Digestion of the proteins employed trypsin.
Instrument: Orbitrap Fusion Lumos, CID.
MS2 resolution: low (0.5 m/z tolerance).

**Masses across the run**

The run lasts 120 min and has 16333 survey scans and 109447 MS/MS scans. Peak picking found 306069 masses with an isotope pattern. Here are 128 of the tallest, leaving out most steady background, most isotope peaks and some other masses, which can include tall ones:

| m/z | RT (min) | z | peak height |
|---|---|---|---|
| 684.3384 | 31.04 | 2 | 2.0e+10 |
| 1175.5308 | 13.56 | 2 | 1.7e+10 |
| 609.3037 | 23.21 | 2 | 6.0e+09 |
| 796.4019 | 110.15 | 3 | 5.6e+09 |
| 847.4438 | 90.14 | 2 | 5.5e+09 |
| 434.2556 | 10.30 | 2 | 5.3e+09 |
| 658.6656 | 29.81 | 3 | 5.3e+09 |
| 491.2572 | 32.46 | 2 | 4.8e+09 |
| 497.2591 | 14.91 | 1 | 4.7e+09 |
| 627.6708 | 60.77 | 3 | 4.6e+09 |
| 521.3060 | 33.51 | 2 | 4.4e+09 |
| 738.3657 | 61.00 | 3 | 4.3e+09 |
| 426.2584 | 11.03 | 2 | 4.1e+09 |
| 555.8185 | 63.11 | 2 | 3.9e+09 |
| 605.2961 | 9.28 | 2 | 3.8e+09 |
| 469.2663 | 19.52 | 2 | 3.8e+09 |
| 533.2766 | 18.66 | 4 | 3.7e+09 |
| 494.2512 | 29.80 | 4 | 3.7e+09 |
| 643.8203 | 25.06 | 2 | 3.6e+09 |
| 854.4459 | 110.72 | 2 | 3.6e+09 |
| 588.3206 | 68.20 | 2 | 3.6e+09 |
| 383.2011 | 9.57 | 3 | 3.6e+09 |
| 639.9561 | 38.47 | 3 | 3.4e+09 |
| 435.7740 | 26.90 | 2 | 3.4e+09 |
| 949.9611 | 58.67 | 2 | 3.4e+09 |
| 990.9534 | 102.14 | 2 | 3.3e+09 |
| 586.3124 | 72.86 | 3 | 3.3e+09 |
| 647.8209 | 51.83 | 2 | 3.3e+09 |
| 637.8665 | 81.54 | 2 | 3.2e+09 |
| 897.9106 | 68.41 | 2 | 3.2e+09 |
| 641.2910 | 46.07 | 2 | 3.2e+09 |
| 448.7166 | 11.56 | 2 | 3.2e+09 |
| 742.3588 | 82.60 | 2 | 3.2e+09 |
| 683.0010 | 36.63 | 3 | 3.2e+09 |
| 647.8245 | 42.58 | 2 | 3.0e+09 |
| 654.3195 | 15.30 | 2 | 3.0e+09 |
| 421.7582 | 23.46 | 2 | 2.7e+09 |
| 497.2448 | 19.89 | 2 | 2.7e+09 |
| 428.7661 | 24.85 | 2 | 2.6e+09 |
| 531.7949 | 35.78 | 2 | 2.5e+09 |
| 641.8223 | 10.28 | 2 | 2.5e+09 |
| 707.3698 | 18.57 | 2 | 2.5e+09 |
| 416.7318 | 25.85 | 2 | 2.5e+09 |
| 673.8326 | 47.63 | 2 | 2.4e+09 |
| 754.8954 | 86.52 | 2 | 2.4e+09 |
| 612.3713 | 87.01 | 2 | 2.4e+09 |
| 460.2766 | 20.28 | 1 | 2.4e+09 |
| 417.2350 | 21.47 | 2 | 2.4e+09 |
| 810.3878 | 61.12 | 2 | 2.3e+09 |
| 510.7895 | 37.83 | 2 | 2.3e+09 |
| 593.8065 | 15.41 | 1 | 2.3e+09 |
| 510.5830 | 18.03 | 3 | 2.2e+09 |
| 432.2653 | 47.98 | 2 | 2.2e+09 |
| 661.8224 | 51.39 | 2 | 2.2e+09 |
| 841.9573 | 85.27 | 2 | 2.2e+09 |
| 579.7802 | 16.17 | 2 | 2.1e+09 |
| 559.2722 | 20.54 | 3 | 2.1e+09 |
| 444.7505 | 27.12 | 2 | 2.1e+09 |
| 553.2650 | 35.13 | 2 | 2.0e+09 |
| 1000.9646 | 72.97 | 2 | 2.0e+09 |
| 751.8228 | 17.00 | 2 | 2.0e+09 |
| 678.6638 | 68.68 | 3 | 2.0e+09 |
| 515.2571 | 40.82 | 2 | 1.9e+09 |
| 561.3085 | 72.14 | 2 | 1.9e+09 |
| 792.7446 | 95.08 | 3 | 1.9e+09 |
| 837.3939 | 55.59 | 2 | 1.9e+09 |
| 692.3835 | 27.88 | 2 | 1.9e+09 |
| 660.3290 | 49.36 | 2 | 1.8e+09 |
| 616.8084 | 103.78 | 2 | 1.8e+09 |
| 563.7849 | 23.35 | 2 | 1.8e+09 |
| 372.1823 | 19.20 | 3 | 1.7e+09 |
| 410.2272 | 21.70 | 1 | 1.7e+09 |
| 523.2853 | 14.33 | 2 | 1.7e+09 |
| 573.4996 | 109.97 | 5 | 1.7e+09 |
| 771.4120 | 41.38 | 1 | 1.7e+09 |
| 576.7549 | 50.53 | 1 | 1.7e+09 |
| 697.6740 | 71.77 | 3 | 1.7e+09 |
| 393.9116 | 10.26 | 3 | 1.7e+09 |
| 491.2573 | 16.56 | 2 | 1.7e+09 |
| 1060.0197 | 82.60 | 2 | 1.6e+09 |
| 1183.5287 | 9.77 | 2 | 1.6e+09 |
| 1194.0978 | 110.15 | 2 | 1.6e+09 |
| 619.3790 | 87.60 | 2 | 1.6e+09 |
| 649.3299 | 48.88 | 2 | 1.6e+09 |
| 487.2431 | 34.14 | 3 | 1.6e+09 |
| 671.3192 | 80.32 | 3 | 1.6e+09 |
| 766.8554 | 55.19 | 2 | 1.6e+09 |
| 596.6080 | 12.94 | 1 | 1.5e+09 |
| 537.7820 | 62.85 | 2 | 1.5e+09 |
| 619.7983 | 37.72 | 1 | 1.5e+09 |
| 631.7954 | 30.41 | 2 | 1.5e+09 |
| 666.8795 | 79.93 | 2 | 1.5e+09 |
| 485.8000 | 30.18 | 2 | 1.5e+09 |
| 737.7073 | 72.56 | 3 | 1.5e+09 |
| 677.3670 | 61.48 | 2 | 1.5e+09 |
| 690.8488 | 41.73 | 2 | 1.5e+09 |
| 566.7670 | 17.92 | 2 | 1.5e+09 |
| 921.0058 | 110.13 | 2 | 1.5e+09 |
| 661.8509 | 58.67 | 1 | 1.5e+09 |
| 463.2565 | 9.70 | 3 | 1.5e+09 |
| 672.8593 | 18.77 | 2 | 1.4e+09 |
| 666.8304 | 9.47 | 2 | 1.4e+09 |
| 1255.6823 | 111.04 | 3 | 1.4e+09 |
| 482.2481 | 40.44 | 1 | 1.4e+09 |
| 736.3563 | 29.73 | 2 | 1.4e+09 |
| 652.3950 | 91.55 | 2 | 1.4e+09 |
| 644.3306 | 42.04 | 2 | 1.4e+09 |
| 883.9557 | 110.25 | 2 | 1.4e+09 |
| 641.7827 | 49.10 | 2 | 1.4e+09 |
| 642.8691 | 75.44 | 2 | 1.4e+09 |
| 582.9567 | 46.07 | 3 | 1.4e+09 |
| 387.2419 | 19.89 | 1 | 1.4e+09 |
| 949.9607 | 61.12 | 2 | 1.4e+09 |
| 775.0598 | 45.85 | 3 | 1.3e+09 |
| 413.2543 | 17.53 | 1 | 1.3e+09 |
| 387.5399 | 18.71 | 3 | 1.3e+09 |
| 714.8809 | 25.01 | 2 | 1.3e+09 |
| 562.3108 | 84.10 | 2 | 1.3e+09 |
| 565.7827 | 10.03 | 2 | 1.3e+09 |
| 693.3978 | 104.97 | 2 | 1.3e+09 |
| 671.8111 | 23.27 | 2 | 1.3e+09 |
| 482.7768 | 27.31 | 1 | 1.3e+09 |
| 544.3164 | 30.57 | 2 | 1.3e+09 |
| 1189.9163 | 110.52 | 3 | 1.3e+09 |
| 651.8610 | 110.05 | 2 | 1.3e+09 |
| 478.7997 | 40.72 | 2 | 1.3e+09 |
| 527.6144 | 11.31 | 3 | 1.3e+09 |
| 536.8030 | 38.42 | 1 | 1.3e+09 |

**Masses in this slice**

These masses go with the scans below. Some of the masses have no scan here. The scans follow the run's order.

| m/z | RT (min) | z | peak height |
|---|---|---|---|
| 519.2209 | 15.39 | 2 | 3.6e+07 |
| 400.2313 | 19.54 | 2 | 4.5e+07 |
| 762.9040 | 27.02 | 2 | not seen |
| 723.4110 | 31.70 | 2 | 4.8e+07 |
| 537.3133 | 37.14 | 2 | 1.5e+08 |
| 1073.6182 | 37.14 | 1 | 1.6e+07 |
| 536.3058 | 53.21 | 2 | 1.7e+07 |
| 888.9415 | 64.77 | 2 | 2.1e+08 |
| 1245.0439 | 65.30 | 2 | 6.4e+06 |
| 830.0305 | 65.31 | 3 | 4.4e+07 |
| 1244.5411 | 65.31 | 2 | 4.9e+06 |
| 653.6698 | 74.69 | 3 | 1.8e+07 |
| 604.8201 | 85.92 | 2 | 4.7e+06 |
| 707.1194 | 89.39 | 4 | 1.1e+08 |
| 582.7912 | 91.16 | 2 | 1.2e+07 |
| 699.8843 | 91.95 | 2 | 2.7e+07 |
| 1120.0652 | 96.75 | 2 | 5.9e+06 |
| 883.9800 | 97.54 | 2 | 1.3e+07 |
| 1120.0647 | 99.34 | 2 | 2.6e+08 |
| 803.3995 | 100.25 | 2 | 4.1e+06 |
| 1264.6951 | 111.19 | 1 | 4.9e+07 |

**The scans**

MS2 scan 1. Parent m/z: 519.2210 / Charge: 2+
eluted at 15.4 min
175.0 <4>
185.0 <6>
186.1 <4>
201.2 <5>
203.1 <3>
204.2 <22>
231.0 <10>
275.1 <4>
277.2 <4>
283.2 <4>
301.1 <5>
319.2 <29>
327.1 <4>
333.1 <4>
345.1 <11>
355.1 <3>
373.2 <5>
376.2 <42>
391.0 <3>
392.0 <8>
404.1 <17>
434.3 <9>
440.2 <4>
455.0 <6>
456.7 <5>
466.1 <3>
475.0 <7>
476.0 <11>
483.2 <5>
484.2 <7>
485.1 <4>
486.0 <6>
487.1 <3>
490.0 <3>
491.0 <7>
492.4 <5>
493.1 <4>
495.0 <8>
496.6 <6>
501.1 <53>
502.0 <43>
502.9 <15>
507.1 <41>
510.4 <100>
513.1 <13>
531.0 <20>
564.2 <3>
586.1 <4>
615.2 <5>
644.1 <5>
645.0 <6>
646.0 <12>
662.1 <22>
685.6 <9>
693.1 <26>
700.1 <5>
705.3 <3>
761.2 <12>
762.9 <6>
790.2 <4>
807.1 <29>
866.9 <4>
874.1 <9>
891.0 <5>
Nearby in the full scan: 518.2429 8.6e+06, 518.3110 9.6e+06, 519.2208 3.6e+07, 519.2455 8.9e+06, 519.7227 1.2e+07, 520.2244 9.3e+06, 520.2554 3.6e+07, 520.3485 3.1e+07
Possible peptides: {"DDNWMTQK": 0.99}
Ion assignments:
m/z 275.1: y2
m/z 376.2: y3
m/z 507.1: y4
m/z 693.1: y5
m/z 807.1: y6
m/z 404.1: y6²⁺
m/z 231.0: b2
m/z 345.1: b3
m/z 531.0: b4
m/z 662.1: b5
m/z 490.0: y4-NH3
m/z 790.2: y6-NH3
m/z 513.1: b4-H2O
m/z 644.1: b5-H2O
m/z 645.0: b5-NH3
m/z 874.1: b7-NH3
m/z 203.1: a2
m/z 510.4: precursor-H2O²⁺

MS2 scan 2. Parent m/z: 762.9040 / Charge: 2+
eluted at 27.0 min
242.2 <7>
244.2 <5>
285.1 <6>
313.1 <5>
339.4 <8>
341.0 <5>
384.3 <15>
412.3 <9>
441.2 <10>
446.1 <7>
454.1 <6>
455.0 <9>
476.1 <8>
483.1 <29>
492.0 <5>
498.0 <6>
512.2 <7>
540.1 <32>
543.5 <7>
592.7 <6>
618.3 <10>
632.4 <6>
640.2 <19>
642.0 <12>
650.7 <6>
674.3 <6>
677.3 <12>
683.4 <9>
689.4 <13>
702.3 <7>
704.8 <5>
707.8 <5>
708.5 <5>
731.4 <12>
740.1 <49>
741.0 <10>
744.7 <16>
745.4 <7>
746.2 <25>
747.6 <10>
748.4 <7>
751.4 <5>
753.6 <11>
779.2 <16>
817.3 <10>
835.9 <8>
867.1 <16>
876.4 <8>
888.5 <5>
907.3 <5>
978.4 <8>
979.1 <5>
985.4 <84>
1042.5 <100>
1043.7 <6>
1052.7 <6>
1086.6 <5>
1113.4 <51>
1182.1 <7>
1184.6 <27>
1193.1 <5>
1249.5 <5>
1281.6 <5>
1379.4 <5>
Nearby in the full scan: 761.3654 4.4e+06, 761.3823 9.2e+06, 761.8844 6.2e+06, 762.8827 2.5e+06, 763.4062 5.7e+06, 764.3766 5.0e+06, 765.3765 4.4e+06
Possible peptides: {"AVAVAAGPAAGAAAAEEK": 0.99}
Ion assignments:
m/z 476.1: y4
m/z 618.3: y6
m/z 689.4: y7
m/z 746.2: y8
m/z 817.3: y9
m/z 888.5: y10
m/z 985.4: y11
m/z 1042.5: y12
m/z 1113.4: y13
m/z 1184.6: y14
m/z 592.7: y14²⁺
m/z 242.2: b3
m/z 341.0: b4
m/z 412.3: b5
m/z 483.1: b6
m/z 540.1: b7
m/z 779.2: b10
m/z 907.3: b12
m/z 978.4: b13
m/z 1249.5: b16
m/z 313.1: a4
m/z 384.3: a5
m/z 455.0: a6
m/z 512.2: a7
m/z 751.4: a10
m/z 753.6: precursor-H2O²⁺

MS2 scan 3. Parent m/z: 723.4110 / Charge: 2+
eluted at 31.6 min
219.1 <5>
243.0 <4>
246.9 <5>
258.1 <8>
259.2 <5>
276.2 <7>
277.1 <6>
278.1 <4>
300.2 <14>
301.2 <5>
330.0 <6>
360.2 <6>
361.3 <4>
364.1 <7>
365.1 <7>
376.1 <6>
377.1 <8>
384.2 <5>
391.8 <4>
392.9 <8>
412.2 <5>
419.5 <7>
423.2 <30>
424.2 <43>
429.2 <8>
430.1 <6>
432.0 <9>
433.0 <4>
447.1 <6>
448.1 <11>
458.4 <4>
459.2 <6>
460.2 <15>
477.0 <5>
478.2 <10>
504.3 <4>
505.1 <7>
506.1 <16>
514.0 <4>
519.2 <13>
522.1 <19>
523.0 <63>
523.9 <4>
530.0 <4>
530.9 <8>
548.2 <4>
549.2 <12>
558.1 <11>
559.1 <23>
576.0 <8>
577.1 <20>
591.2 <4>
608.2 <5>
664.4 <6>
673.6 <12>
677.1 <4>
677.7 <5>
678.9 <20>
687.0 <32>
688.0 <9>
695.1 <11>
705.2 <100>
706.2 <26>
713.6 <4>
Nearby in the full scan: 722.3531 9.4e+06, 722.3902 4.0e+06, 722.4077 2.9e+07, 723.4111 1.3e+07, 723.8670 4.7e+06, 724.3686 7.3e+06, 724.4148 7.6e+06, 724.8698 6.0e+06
Possible peptides: no confident match

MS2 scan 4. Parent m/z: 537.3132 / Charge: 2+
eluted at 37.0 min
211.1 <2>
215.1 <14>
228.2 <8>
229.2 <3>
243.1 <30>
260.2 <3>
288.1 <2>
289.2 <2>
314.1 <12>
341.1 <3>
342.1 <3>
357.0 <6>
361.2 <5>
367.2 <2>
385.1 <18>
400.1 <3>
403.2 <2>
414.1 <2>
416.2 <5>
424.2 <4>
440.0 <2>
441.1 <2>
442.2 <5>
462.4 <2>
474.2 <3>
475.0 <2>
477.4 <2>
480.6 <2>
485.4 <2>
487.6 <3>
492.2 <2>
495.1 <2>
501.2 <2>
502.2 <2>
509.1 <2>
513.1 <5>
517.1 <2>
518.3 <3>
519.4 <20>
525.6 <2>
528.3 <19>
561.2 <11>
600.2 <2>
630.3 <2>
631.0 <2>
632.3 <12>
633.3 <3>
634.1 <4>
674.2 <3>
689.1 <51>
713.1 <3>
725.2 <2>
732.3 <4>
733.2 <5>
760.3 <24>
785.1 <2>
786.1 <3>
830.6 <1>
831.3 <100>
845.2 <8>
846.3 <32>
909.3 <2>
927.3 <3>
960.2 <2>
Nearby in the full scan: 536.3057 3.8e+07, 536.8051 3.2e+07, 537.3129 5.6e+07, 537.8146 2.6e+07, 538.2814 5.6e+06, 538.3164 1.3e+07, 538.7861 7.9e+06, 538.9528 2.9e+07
Possible peptides: {"LEAAGASITLK": 0.99}
Ion assignments:
m/z 260.2: y2
m/z 361.2: y3
m/z 474.2: y4
m/z 561.2: y5
m/z 632.3: y6
m/z 689.1: y7
m/z 760.3: y8
m/z 831.3: y9
m/z 416.2: y9²⁺
m/z 243.1: b2
m/z 314.1: b3
m/z 385.1: b4
m/z 442.2: b5
m/z 513.1: b6
m/z 600.2: b7
m/z 927.3: b10
m/z 367.2: b4-H2O
m/z 424.2: b5-H2O
m/z 215.1: a2
m/z 357.0: a4
m/z 414.1: a5
m/z 528.3: precursor-H2O²⁺
m/z 633.3: y6 isotope

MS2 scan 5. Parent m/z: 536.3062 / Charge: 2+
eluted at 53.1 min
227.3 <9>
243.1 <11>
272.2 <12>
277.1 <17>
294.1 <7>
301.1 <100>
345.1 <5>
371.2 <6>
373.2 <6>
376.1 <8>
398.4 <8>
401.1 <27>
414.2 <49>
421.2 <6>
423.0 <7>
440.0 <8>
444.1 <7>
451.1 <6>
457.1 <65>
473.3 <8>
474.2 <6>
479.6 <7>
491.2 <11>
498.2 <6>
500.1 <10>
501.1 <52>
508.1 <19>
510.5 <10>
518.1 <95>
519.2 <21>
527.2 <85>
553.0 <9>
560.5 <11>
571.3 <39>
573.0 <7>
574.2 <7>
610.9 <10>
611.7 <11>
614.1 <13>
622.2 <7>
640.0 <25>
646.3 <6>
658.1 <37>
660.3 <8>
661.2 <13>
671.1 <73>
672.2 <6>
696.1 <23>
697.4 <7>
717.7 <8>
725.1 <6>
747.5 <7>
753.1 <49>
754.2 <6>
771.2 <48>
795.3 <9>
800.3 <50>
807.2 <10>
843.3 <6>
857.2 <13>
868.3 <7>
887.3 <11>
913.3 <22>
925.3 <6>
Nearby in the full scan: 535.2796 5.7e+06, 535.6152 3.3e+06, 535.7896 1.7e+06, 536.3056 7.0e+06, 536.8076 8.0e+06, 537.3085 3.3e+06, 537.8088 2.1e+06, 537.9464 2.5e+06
Possible peptides: {"SALEGLSLPGK": 0.99}
Ion assignments:
m/z 301.1: y3
m/z 414.2: y4
m/z 501.1: y5
m/z 614.1: y6
m/z 671.1: y7
m/z 800.3: y8
m/z 913.3: y9
m/z 457.1: y9²⁺
m/z 272.2: b3
m/z 401.1: b4
m/z 571.3: b6
m/z 658.1: b7
m/z 771.2: b8
m/z 868.3: b9
m/z 925.3: b10
m/z 440.0: b5-H2O
m/z 553.0: b6-H2O
m/z 640.0: b7-H2O
m/z 527.2: precursor-H2O²⁺
m/z 672.2: y7 isotope

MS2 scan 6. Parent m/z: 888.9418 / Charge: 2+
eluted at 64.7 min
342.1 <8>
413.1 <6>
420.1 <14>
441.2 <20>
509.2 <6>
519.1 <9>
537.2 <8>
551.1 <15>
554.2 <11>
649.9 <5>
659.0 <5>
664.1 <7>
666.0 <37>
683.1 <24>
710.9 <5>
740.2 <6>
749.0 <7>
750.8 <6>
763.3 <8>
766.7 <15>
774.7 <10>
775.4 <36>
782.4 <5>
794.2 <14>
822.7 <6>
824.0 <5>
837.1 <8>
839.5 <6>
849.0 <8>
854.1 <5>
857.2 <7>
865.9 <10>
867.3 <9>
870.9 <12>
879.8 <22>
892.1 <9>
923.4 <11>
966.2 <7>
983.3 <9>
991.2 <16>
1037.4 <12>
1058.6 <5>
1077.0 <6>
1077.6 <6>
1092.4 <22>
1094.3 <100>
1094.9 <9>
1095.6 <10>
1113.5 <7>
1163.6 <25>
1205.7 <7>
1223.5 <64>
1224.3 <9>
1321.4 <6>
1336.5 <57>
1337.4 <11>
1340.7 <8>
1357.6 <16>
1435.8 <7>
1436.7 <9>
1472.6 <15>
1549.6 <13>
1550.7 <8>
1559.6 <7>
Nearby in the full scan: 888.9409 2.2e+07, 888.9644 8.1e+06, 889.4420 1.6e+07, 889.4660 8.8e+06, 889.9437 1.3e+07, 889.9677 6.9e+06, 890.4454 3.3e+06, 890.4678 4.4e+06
Possible peptides: {"NINVLEGNEQFVDSAK": 0.99}
Ion assignments:
m/z 420.1: y4
m/z 794.2: y7
m/z 923.4: y8
m/z 1037.4: y9
m/z 1094.3: y10
m/z 1223.5: y11
m/z 1336.5: y12
m/z 1549.6: y14
m/z 775.4: y14²⁺
m/z 342.1: b3
m/z 441.2: b4
m/z 554.2: b5
m/z 740.2: b7
m/z 983.3: b9
m/z 1357.6: b12
m/z 1472.6: b13
m/z 1559.6: b14
m/z 537.2: b5-NH3
m/z 413.1: a4
m/z 519.1: y5 or y9²⁺
m/z 879.8: precursor-H2O²⁺
m/z 1224.3: y11 isotope
m/z 1337.4: y12 isotope
m/z 1550.7: y14 isotope

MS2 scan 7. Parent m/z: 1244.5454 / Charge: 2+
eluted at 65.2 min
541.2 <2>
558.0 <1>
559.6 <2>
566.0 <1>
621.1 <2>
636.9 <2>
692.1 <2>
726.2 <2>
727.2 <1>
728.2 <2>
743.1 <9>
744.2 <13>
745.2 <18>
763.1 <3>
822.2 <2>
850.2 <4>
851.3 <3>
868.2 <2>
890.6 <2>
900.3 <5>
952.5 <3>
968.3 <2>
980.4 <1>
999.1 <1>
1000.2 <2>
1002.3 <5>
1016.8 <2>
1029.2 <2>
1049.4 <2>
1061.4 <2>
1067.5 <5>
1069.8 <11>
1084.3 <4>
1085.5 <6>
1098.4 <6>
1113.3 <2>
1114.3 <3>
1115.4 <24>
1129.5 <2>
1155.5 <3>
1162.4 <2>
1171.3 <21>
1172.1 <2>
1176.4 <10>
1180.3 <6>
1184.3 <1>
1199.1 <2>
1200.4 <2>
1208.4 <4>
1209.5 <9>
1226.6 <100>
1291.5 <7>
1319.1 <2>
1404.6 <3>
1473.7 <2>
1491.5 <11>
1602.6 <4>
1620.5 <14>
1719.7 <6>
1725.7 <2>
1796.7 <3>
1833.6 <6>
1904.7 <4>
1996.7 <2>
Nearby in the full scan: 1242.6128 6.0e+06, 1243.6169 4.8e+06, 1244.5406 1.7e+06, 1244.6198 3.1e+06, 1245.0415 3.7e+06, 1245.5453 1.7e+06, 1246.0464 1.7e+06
Possible peptides: {"EYYQANVESLDFEHAAEESEK": 0.99}
Ion assignments:
m/z 621.1: y5
m/z 692.1: y6
m/z 763.1: y7
m/z 900.3: y8
m/z 1029.2: y9
m/z 1176.4: y10
m/z 1291.5: y11
m/z 1404.6: y12
m/z 1491.5: y13
m/z 1620.5: y14
m/z 1719.7: y15
m/z 1833.6: y16
m/z 1904.7: y17
m/z 868.2: b7
m/z 1084.3: b9
m/z 1796.7: b15
m/z 745.2: y7-H2O
m/z 1602.6: y14-H2O
m/z 850.2: b7-H2O
m/z 1067.5: b9-NH3
m/z 1180.3: b10-NH3
m/z 1171.3: b20²⁺ or y20-H2O²⁺

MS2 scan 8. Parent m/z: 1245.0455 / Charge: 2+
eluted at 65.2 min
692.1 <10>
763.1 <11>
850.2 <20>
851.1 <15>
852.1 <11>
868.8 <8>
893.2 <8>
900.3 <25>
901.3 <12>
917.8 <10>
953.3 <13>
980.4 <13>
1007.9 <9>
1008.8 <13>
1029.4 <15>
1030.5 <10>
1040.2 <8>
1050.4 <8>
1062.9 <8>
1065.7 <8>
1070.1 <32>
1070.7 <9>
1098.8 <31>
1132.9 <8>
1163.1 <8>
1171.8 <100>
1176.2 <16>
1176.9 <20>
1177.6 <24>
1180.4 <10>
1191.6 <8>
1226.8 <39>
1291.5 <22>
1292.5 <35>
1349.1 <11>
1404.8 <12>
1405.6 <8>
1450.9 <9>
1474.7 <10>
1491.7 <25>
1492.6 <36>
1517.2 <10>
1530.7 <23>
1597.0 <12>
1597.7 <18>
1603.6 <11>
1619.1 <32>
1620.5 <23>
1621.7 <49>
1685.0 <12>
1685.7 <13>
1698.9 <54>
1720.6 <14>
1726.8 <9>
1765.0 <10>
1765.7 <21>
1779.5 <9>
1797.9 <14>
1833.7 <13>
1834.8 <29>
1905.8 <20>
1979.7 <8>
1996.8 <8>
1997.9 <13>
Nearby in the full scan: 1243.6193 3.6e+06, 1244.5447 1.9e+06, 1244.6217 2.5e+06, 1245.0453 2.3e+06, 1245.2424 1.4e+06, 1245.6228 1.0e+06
Compared with scan 7, the neutral mass is about 1.00 Da heavier. The peaks in common include that scan's y7, y8, y9, y10, y11, y12, y13 and y14.
Possible peptides: {"EYYQAN(+0.98)VESLDFEHAAEESEK": 0.50, "EYYQANVESLDFEHAAEESEK selected as M+1": 0.35}
Either deamidation, or the instrument picked a heavier isotope.
Ion assignments for the first candidate:
m/z 692.1: y6
m/z 763.1: y7
m/z 900.3: y8
m/z 1029.4: y9
m/z 1176.2: y10
m/z 1291.5: y11
m/z 1404.8: y12
m/z 1491.7: y13
m/z 1620.5: y14
m/z 1834.8: y16
m/z 917.8: y16²⁺
m/z 1905.8: y17
m/z 953.3: y17²⁺
m/z 1098.8: y19²⁺
m/z 1726.8: b14
m/z 1797.9: b15
m/z 1997.9: b17
m/z 1603.6: y14-NH3
m/z 980.4: b8-H2O
m/z 1979.7: b17-H2O
m/z 1163.1: b20-H2O²⁺
m/z 1180.4: b10-H2O or y20²⁺
m/z 901.3: y8 isotope
m/z 1030.5: y9 isotope

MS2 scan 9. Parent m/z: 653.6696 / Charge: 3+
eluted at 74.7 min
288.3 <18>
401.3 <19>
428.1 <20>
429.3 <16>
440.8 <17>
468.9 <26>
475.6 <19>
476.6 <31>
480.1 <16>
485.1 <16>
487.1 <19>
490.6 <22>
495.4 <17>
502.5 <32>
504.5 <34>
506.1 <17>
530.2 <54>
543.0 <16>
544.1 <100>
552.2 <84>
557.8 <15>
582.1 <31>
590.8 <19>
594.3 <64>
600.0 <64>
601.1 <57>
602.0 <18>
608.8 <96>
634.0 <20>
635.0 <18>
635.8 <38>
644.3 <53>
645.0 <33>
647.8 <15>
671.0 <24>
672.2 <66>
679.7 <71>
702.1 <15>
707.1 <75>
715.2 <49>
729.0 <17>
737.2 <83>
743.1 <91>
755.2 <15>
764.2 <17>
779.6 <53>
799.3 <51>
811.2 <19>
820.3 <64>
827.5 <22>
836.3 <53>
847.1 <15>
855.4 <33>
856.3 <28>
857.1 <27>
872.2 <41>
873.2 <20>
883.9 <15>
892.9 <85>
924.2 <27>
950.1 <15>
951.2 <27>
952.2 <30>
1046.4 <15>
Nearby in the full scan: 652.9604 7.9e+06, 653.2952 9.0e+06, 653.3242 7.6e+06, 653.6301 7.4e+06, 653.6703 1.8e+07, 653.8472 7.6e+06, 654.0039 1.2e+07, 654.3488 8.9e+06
Possible peptides: {"RALVETDGNMEAAAELLR": 0.99}
Ion assignments:
m/z 530.2: y4
m/z 601.1: y5
m/z 672.2: y6
m/z 743.1: y7
m/z 872.2: y8
m/z 502.5: y9²⁺
m/z 645.0: y12²⁺
m/z 544.1: b10²⁺
m/z 608.8: b11²⁺
m/z 644.3: b12²⁺
m/z 679.7: b13²⁺
m/z 715.2: b14²⁺
m/z 779.6: b15²⁺
m/z 836.3: b16²⁺
m/z 892.9: b17²⁺
m/z 827.5: b16-H2O²⁺
m/z 883.9: b17-H2O²⁺
m/z 647.8: precursor-H2O³⁺
m/z 602.0: y5 isotope
m/z 873.2: y8 isotope

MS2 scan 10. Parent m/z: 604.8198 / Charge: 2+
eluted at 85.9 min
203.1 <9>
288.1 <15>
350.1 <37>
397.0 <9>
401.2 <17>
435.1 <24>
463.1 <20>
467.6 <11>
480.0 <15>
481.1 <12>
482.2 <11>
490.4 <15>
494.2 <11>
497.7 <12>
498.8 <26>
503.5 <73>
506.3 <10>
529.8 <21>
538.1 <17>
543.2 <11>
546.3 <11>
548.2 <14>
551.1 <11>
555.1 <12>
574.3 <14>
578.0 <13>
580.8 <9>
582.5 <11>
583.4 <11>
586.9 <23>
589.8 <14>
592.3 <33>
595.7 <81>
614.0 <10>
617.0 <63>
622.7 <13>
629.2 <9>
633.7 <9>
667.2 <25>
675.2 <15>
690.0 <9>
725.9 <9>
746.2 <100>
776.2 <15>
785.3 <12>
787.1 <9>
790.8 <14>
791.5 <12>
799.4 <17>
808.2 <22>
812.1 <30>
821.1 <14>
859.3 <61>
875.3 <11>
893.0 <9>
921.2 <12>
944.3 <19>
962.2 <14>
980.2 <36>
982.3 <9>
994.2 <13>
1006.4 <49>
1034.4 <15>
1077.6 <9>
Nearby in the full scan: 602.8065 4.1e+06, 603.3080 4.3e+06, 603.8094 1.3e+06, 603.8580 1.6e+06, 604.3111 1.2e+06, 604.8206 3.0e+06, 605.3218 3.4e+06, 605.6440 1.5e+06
Possible peptides: {"MAFLESELLR": 0.99}
Ion assignments:
m/z 288.1: y2
m/z 401.2: y3
m/z 617.0: y5
m/z 746.2: y6
m/z 859.3: y7
m/z 1006.4: y8
m/z 503.5: y8²⁺
m/z 1077.6: y9
m/z 203.1: b2
m/z 350.1: b3
m/z 463.1: b4
m/z 592.3: b5
m/z 808.2: b7
m/z 921.2: b8
m/z 1034.4: b9
m/z 435.1: a4
m/z 595.7: precursor-H2O²⁺

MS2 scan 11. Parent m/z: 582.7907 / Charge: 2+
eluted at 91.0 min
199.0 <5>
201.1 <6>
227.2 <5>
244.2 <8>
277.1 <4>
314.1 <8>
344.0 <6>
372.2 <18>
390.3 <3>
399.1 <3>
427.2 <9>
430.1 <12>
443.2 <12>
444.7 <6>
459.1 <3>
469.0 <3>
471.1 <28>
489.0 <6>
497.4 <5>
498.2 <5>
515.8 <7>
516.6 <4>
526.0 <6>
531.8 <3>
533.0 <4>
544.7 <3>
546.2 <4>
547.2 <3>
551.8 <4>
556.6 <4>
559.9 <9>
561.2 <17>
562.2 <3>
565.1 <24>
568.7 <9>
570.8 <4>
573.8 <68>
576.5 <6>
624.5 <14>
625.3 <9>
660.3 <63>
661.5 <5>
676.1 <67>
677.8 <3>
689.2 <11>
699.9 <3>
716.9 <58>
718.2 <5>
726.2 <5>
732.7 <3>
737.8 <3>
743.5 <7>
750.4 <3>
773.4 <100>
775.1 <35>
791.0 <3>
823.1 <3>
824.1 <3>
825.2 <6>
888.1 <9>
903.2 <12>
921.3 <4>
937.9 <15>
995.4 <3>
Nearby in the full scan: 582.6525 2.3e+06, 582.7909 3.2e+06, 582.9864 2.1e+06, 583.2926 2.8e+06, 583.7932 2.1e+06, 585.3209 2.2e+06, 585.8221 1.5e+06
Possible peptides: {"EFIVDMWPK": 0.99}
Ion assignments:
m/z 244.2: y2
m/z 430.1: y3
m/z 561.2: y4
m/z 676.1: y5
m/z 775.1: y6
m/z 888.1: y7
m/z 277.1: b2
m/z 489.0: b4
m/z 921.3: b7
m/z 372.2: b3-H2O
m/z 471.1: b4-H2O
m/z 903.2: b7-H2O
m/z 573.8: precursor-H2O²⁺
m/z 562.2: y4 isotope

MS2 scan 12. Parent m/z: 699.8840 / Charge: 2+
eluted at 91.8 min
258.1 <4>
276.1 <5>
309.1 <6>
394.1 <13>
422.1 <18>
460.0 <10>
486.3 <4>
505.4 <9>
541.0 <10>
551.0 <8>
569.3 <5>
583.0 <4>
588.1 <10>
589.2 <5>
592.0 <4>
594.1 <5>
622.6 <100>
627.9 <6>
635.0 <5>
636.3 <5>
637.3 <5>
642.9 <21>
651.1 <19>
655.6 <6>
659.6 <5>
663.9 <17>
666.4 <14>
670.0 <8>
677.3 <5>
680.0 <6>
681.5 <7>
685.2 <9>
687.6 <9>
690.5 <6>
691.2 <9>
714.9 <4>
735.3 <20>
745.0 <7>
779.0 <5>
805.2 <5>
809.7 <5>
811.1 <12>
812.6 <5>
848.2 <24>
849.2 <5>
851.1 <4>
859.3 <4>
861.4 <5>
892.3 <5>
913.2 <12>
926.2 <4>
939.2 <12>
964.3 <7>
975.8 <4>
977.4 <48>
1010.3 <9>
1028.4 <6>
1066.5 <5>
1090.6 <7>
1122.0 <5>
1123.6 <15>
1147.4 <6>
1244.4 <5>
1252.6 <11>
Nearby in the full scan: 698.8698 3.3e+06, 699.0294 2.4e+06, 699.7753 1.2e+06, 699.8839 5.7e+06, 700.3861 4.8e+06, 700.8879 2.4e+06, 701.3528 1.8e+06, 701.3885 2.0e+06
Possible peptides: {"PGPGIELFQAIEK": 0.99}
Ion assignments:
m/z 460.0: y4
m/z 588.1: y5
m/z 735.3: y6
m/z 848.2: y7
m/z 977.4: y8
m/z 1147.4: y10
m/z 1244.4: y11
m/z 622.6: y11²⁺
m/z 651.1: y12²⁺
m/z 422.1: b5
m/z 551.0: b6
m/z 663.9: b7
m/z 811.1: b8
m/z 939.2: b9
m/z 1010.3: b10
m/z 1123.6: b11
m/z 1252.6: b12
m/z 394.1: a5
m/z 589.2: y5 isotope
m/z 849.2: y7 isotope

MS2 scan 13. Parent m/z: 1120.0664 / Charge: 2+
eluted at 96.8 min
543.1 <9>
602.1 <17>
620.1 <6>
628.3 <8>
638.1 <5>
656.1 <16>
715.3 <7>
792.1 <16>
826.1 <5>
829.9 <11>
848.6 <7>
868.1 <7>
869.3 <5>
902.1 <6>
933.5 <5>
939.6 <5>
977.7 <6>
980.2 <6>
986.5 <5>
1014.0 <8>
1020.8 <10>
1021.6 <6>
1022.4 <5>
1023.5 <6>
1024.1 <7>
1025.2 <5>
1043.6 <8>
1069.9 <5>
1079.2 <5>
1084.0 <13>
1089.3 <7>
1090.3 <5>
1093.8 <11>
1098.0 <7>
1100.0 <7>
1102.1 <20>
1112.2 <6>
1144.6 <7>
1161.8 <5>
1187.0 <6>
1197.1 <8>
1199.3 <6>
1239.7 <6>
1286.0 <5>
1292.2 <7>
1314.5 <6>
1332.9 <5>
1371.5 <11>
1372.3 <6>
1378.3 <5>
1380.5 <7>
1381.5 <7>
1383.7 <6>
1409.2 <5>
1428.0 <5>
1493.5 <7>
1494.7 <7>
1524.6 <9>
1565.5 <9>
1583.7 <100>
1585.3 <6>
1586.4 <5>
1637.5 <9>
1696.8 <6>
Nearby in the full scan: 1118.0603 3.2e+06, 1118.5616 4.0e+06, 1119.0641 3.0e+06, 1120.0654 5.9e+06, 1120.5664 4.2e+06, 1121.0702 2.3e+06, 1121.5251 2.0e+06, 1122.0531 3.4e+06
Possible peptides: {"IVGSGEIPDGWQGLDIGPETAK": 0.90}
Ion assignments:
m/z 602.1: y6
m/z 715.3: y7
m/z 1314.5: y12
m/z 1371.5: y13
m/z 1583.7: y15
m/z 792.1: y15²⁺
m/z 1014.0: y20²⁺
m/z 543.1: b6
m/z 656.1: b7
m/z 868.1: b9
m/z 1524.6: b15
m/z 1637.5: b16
m/z 1565.5: y15-H2O
m/z 638.1: b7-H2O
m/z 869.3: b9 isotope
m/z 1372.3: y13 isotope

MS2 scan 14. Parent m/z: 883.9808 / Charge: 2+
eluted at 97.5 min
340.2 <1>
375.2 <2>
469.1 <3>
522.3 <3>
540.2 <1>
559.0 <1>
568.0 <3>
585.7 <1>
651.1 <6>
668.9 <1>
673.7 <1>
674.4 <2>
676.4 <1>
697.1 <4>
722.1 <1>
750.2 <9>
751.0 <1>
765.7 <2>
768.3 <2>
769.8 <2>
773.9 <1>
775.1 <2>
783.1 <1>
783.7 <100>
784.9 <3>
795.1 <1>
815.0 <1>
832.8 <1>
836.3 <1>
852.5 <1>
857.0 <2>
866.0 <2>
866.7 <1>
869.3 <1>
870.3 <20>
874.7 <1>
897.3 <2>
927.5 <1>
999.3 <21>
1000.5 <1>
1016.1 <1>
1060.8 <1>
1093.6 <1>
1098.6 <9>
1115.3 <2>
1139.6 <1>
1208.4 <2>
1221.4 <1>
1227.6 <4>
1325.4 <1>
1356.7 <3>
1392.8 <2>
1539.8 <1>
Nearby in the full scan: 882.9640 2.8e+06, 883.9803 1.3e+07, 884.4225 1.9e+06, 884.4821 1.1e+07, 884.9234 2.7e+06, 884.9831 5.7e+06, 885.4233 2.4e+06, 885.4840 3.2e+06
Possible peptides: {"SIPIEEVEPVDAIVTR": 0.99}
Ion assignments:
m/z 375.2: y3
m/z 870.3: y8
m/z 999.3: y9
m/z 1098.6: y10
m/z 1227.6: y11
m/z 1356.7: y12
m/z 783.7: y14²⁺
m/z 768.3: b7
m/z 897.3: b8
m/z 1208.4: b11
m/z 522.3: b5-H2O
m/z 651.1: b6-H2O
m/z 750.2: b7-H2O
m/z 751.0: b7-H2O isotope
m/z 1000.5: y9 isotope

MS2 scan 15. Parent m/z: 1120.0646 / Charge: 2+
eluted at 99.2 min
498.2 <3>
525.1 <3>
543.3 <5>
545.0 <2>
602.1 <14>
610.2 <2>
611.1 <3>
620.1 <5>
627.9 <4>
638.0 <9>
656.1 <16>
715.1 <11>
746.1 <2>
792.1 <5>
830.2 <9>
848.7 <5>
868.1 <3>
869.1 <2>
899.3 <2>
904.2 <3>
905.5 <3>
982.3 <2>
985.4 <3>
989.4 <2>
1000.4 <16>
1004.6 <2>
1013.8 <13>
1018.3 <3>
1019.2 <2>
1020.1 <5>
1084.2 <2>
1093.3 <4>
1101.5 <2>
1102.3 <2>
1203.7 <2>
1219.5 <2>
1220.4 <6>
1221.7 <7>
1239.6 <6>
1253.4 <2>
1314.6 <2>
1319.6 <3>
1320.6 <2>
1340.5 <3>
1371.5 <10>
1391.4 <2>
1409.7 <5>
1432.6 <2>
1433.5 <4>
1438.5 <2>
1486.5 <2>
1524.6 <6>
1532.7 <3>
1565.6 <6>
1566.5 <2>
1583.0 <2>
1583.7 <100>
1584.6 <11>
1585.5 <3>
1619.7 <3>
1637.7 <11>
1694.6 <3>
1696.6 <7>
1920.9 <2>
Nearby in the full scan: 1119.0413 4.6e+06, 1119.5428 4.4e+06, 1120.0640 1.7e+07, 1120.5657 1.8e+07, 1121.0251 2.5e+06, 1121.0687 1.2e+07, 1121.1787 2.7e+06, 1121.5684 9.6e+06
Same precursor as scan 13, but 2 min later. Recurring here: scan 13's b15, b16, y6, y7, y12, y13, y15 and y20²⁺.
Possible peptides: {"IVGSGEIPDGWQGLDIGPETAK": 0.99}
Ion assignments:
m/z 602.1: y6
m/z 715.1: y7
m/z 830.2: y8
m/z 1000.4: y10
m/z 1314.6: y12
m/z 1371.5: y13
m/z 1486.5: y14
m/z 1583.7: y15
m/z 1696.6: y16
m/z 985.4: y19²⁺
m/z 1013.8: y20²⁺
m/z 543.3: b6
m/z 656.1: b7
m/z 1239.6: b12
m/z 1409.7: b14
m/z 1524.6: b15
m/z 1637.7: b16
m/z 1694.6: b17
m/z 1920.9: b19
m/z 982.3: y10-H2O
m/z 1565.6: y15-H2O
m/z 525.1: b6-H2O
m/z 638.0: b7-H2O
m/z 1093.3: b11-H2O
m/z 1619.7: b16-H2O
m/z 1584.6: y15 isotope

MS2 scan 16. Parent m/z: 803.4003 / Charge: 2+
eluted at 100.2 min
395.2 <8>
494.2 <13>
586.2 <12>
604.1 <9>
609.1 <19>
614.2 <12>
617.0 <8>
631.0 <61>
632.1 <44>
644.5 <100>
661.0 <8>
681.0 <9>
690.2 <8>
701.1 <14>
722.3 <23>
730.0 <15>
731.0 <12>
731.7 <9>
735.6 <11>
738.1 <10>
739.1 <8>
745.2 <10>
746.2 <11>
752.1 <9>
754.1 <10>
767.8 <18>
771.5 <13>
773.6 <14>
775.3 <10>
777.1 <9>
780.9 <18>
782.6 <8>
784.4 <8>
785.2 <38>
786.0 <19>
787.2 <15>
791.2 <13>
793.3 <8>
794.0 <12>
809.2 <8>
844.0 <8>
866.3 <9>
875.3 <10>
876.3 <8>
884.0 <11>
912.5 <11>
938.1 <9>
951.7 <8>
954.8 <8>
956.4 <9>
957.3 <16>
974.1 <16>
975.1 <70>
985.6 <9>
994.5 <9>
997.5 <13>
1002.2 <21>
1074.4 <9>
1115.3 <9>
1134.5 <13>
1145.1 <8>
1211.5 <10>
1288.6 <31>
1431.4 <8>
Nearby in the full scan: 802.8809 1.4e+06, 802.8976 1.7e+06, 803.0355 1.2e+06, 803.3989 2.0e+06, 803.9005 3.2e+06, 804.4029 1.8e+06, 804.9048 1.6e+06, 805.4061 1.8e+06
Possible peptides: {"SLEAAC(+125.05)LALDVGYR": 0.90}
Ion assignments:
m/z 395.2: y3
m/z 494.2: y4
m/z 609.1: y5
m/z 722.3: y6
m/z 793.3: y7
m/z 1134.5: y9
m/z 997.5: b9
m/z 1211.5: b11
m/z 775.3: y7-H2O
m/z 866.3: b8-H2O

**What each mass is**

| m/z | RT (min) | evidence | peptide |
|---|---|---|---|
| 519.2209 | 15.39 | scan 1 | DDNWMTQK |
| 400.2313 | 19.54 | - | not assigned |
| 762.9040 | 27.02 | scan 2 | AVAVAAGPAAGAAAAEEK |
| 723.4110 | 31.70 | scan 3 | not assigned |
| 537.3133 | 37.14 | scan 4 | LEAAGASITLK |
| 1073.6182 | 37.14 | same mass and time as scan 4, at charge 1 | LEAAGASITLK |
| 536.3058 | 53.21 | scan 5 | SALEGLSLPGK |
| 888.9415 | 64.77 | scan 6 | NINVLEGNEQFVDSAK |
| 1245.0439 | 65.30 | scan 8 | EYYQAN(+0.98)VESLDFEHAAEESEK (uncertain) |
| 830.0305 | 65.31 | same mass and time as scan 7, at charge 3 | EYYQANVESLDFEHAAEESEK |
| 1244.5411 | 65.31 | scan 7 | EYYQANVESLDFEHAAEESEK |
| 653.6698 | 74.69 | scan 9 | RALVETDGNMEAAAELLR |
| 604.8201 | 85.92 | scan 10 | MAFLESELLR |
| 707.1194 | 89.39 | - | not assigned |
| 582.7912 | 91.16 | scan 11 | EFIVDMWPK |
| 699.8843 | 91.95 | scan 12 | PGPGIELFQAIEK |
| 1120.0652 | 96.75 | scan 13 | IVGSGEIPDGWQGLDIGPETAK |
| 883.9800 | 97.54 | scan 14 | SIPIEEVEPVDAIVTR |
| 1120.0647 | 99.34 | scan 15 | IVGSGEIPDGWQGLDIGPETAK |
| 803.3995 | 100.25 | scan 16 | SLEAAC(+125.05)LALDVGYR |
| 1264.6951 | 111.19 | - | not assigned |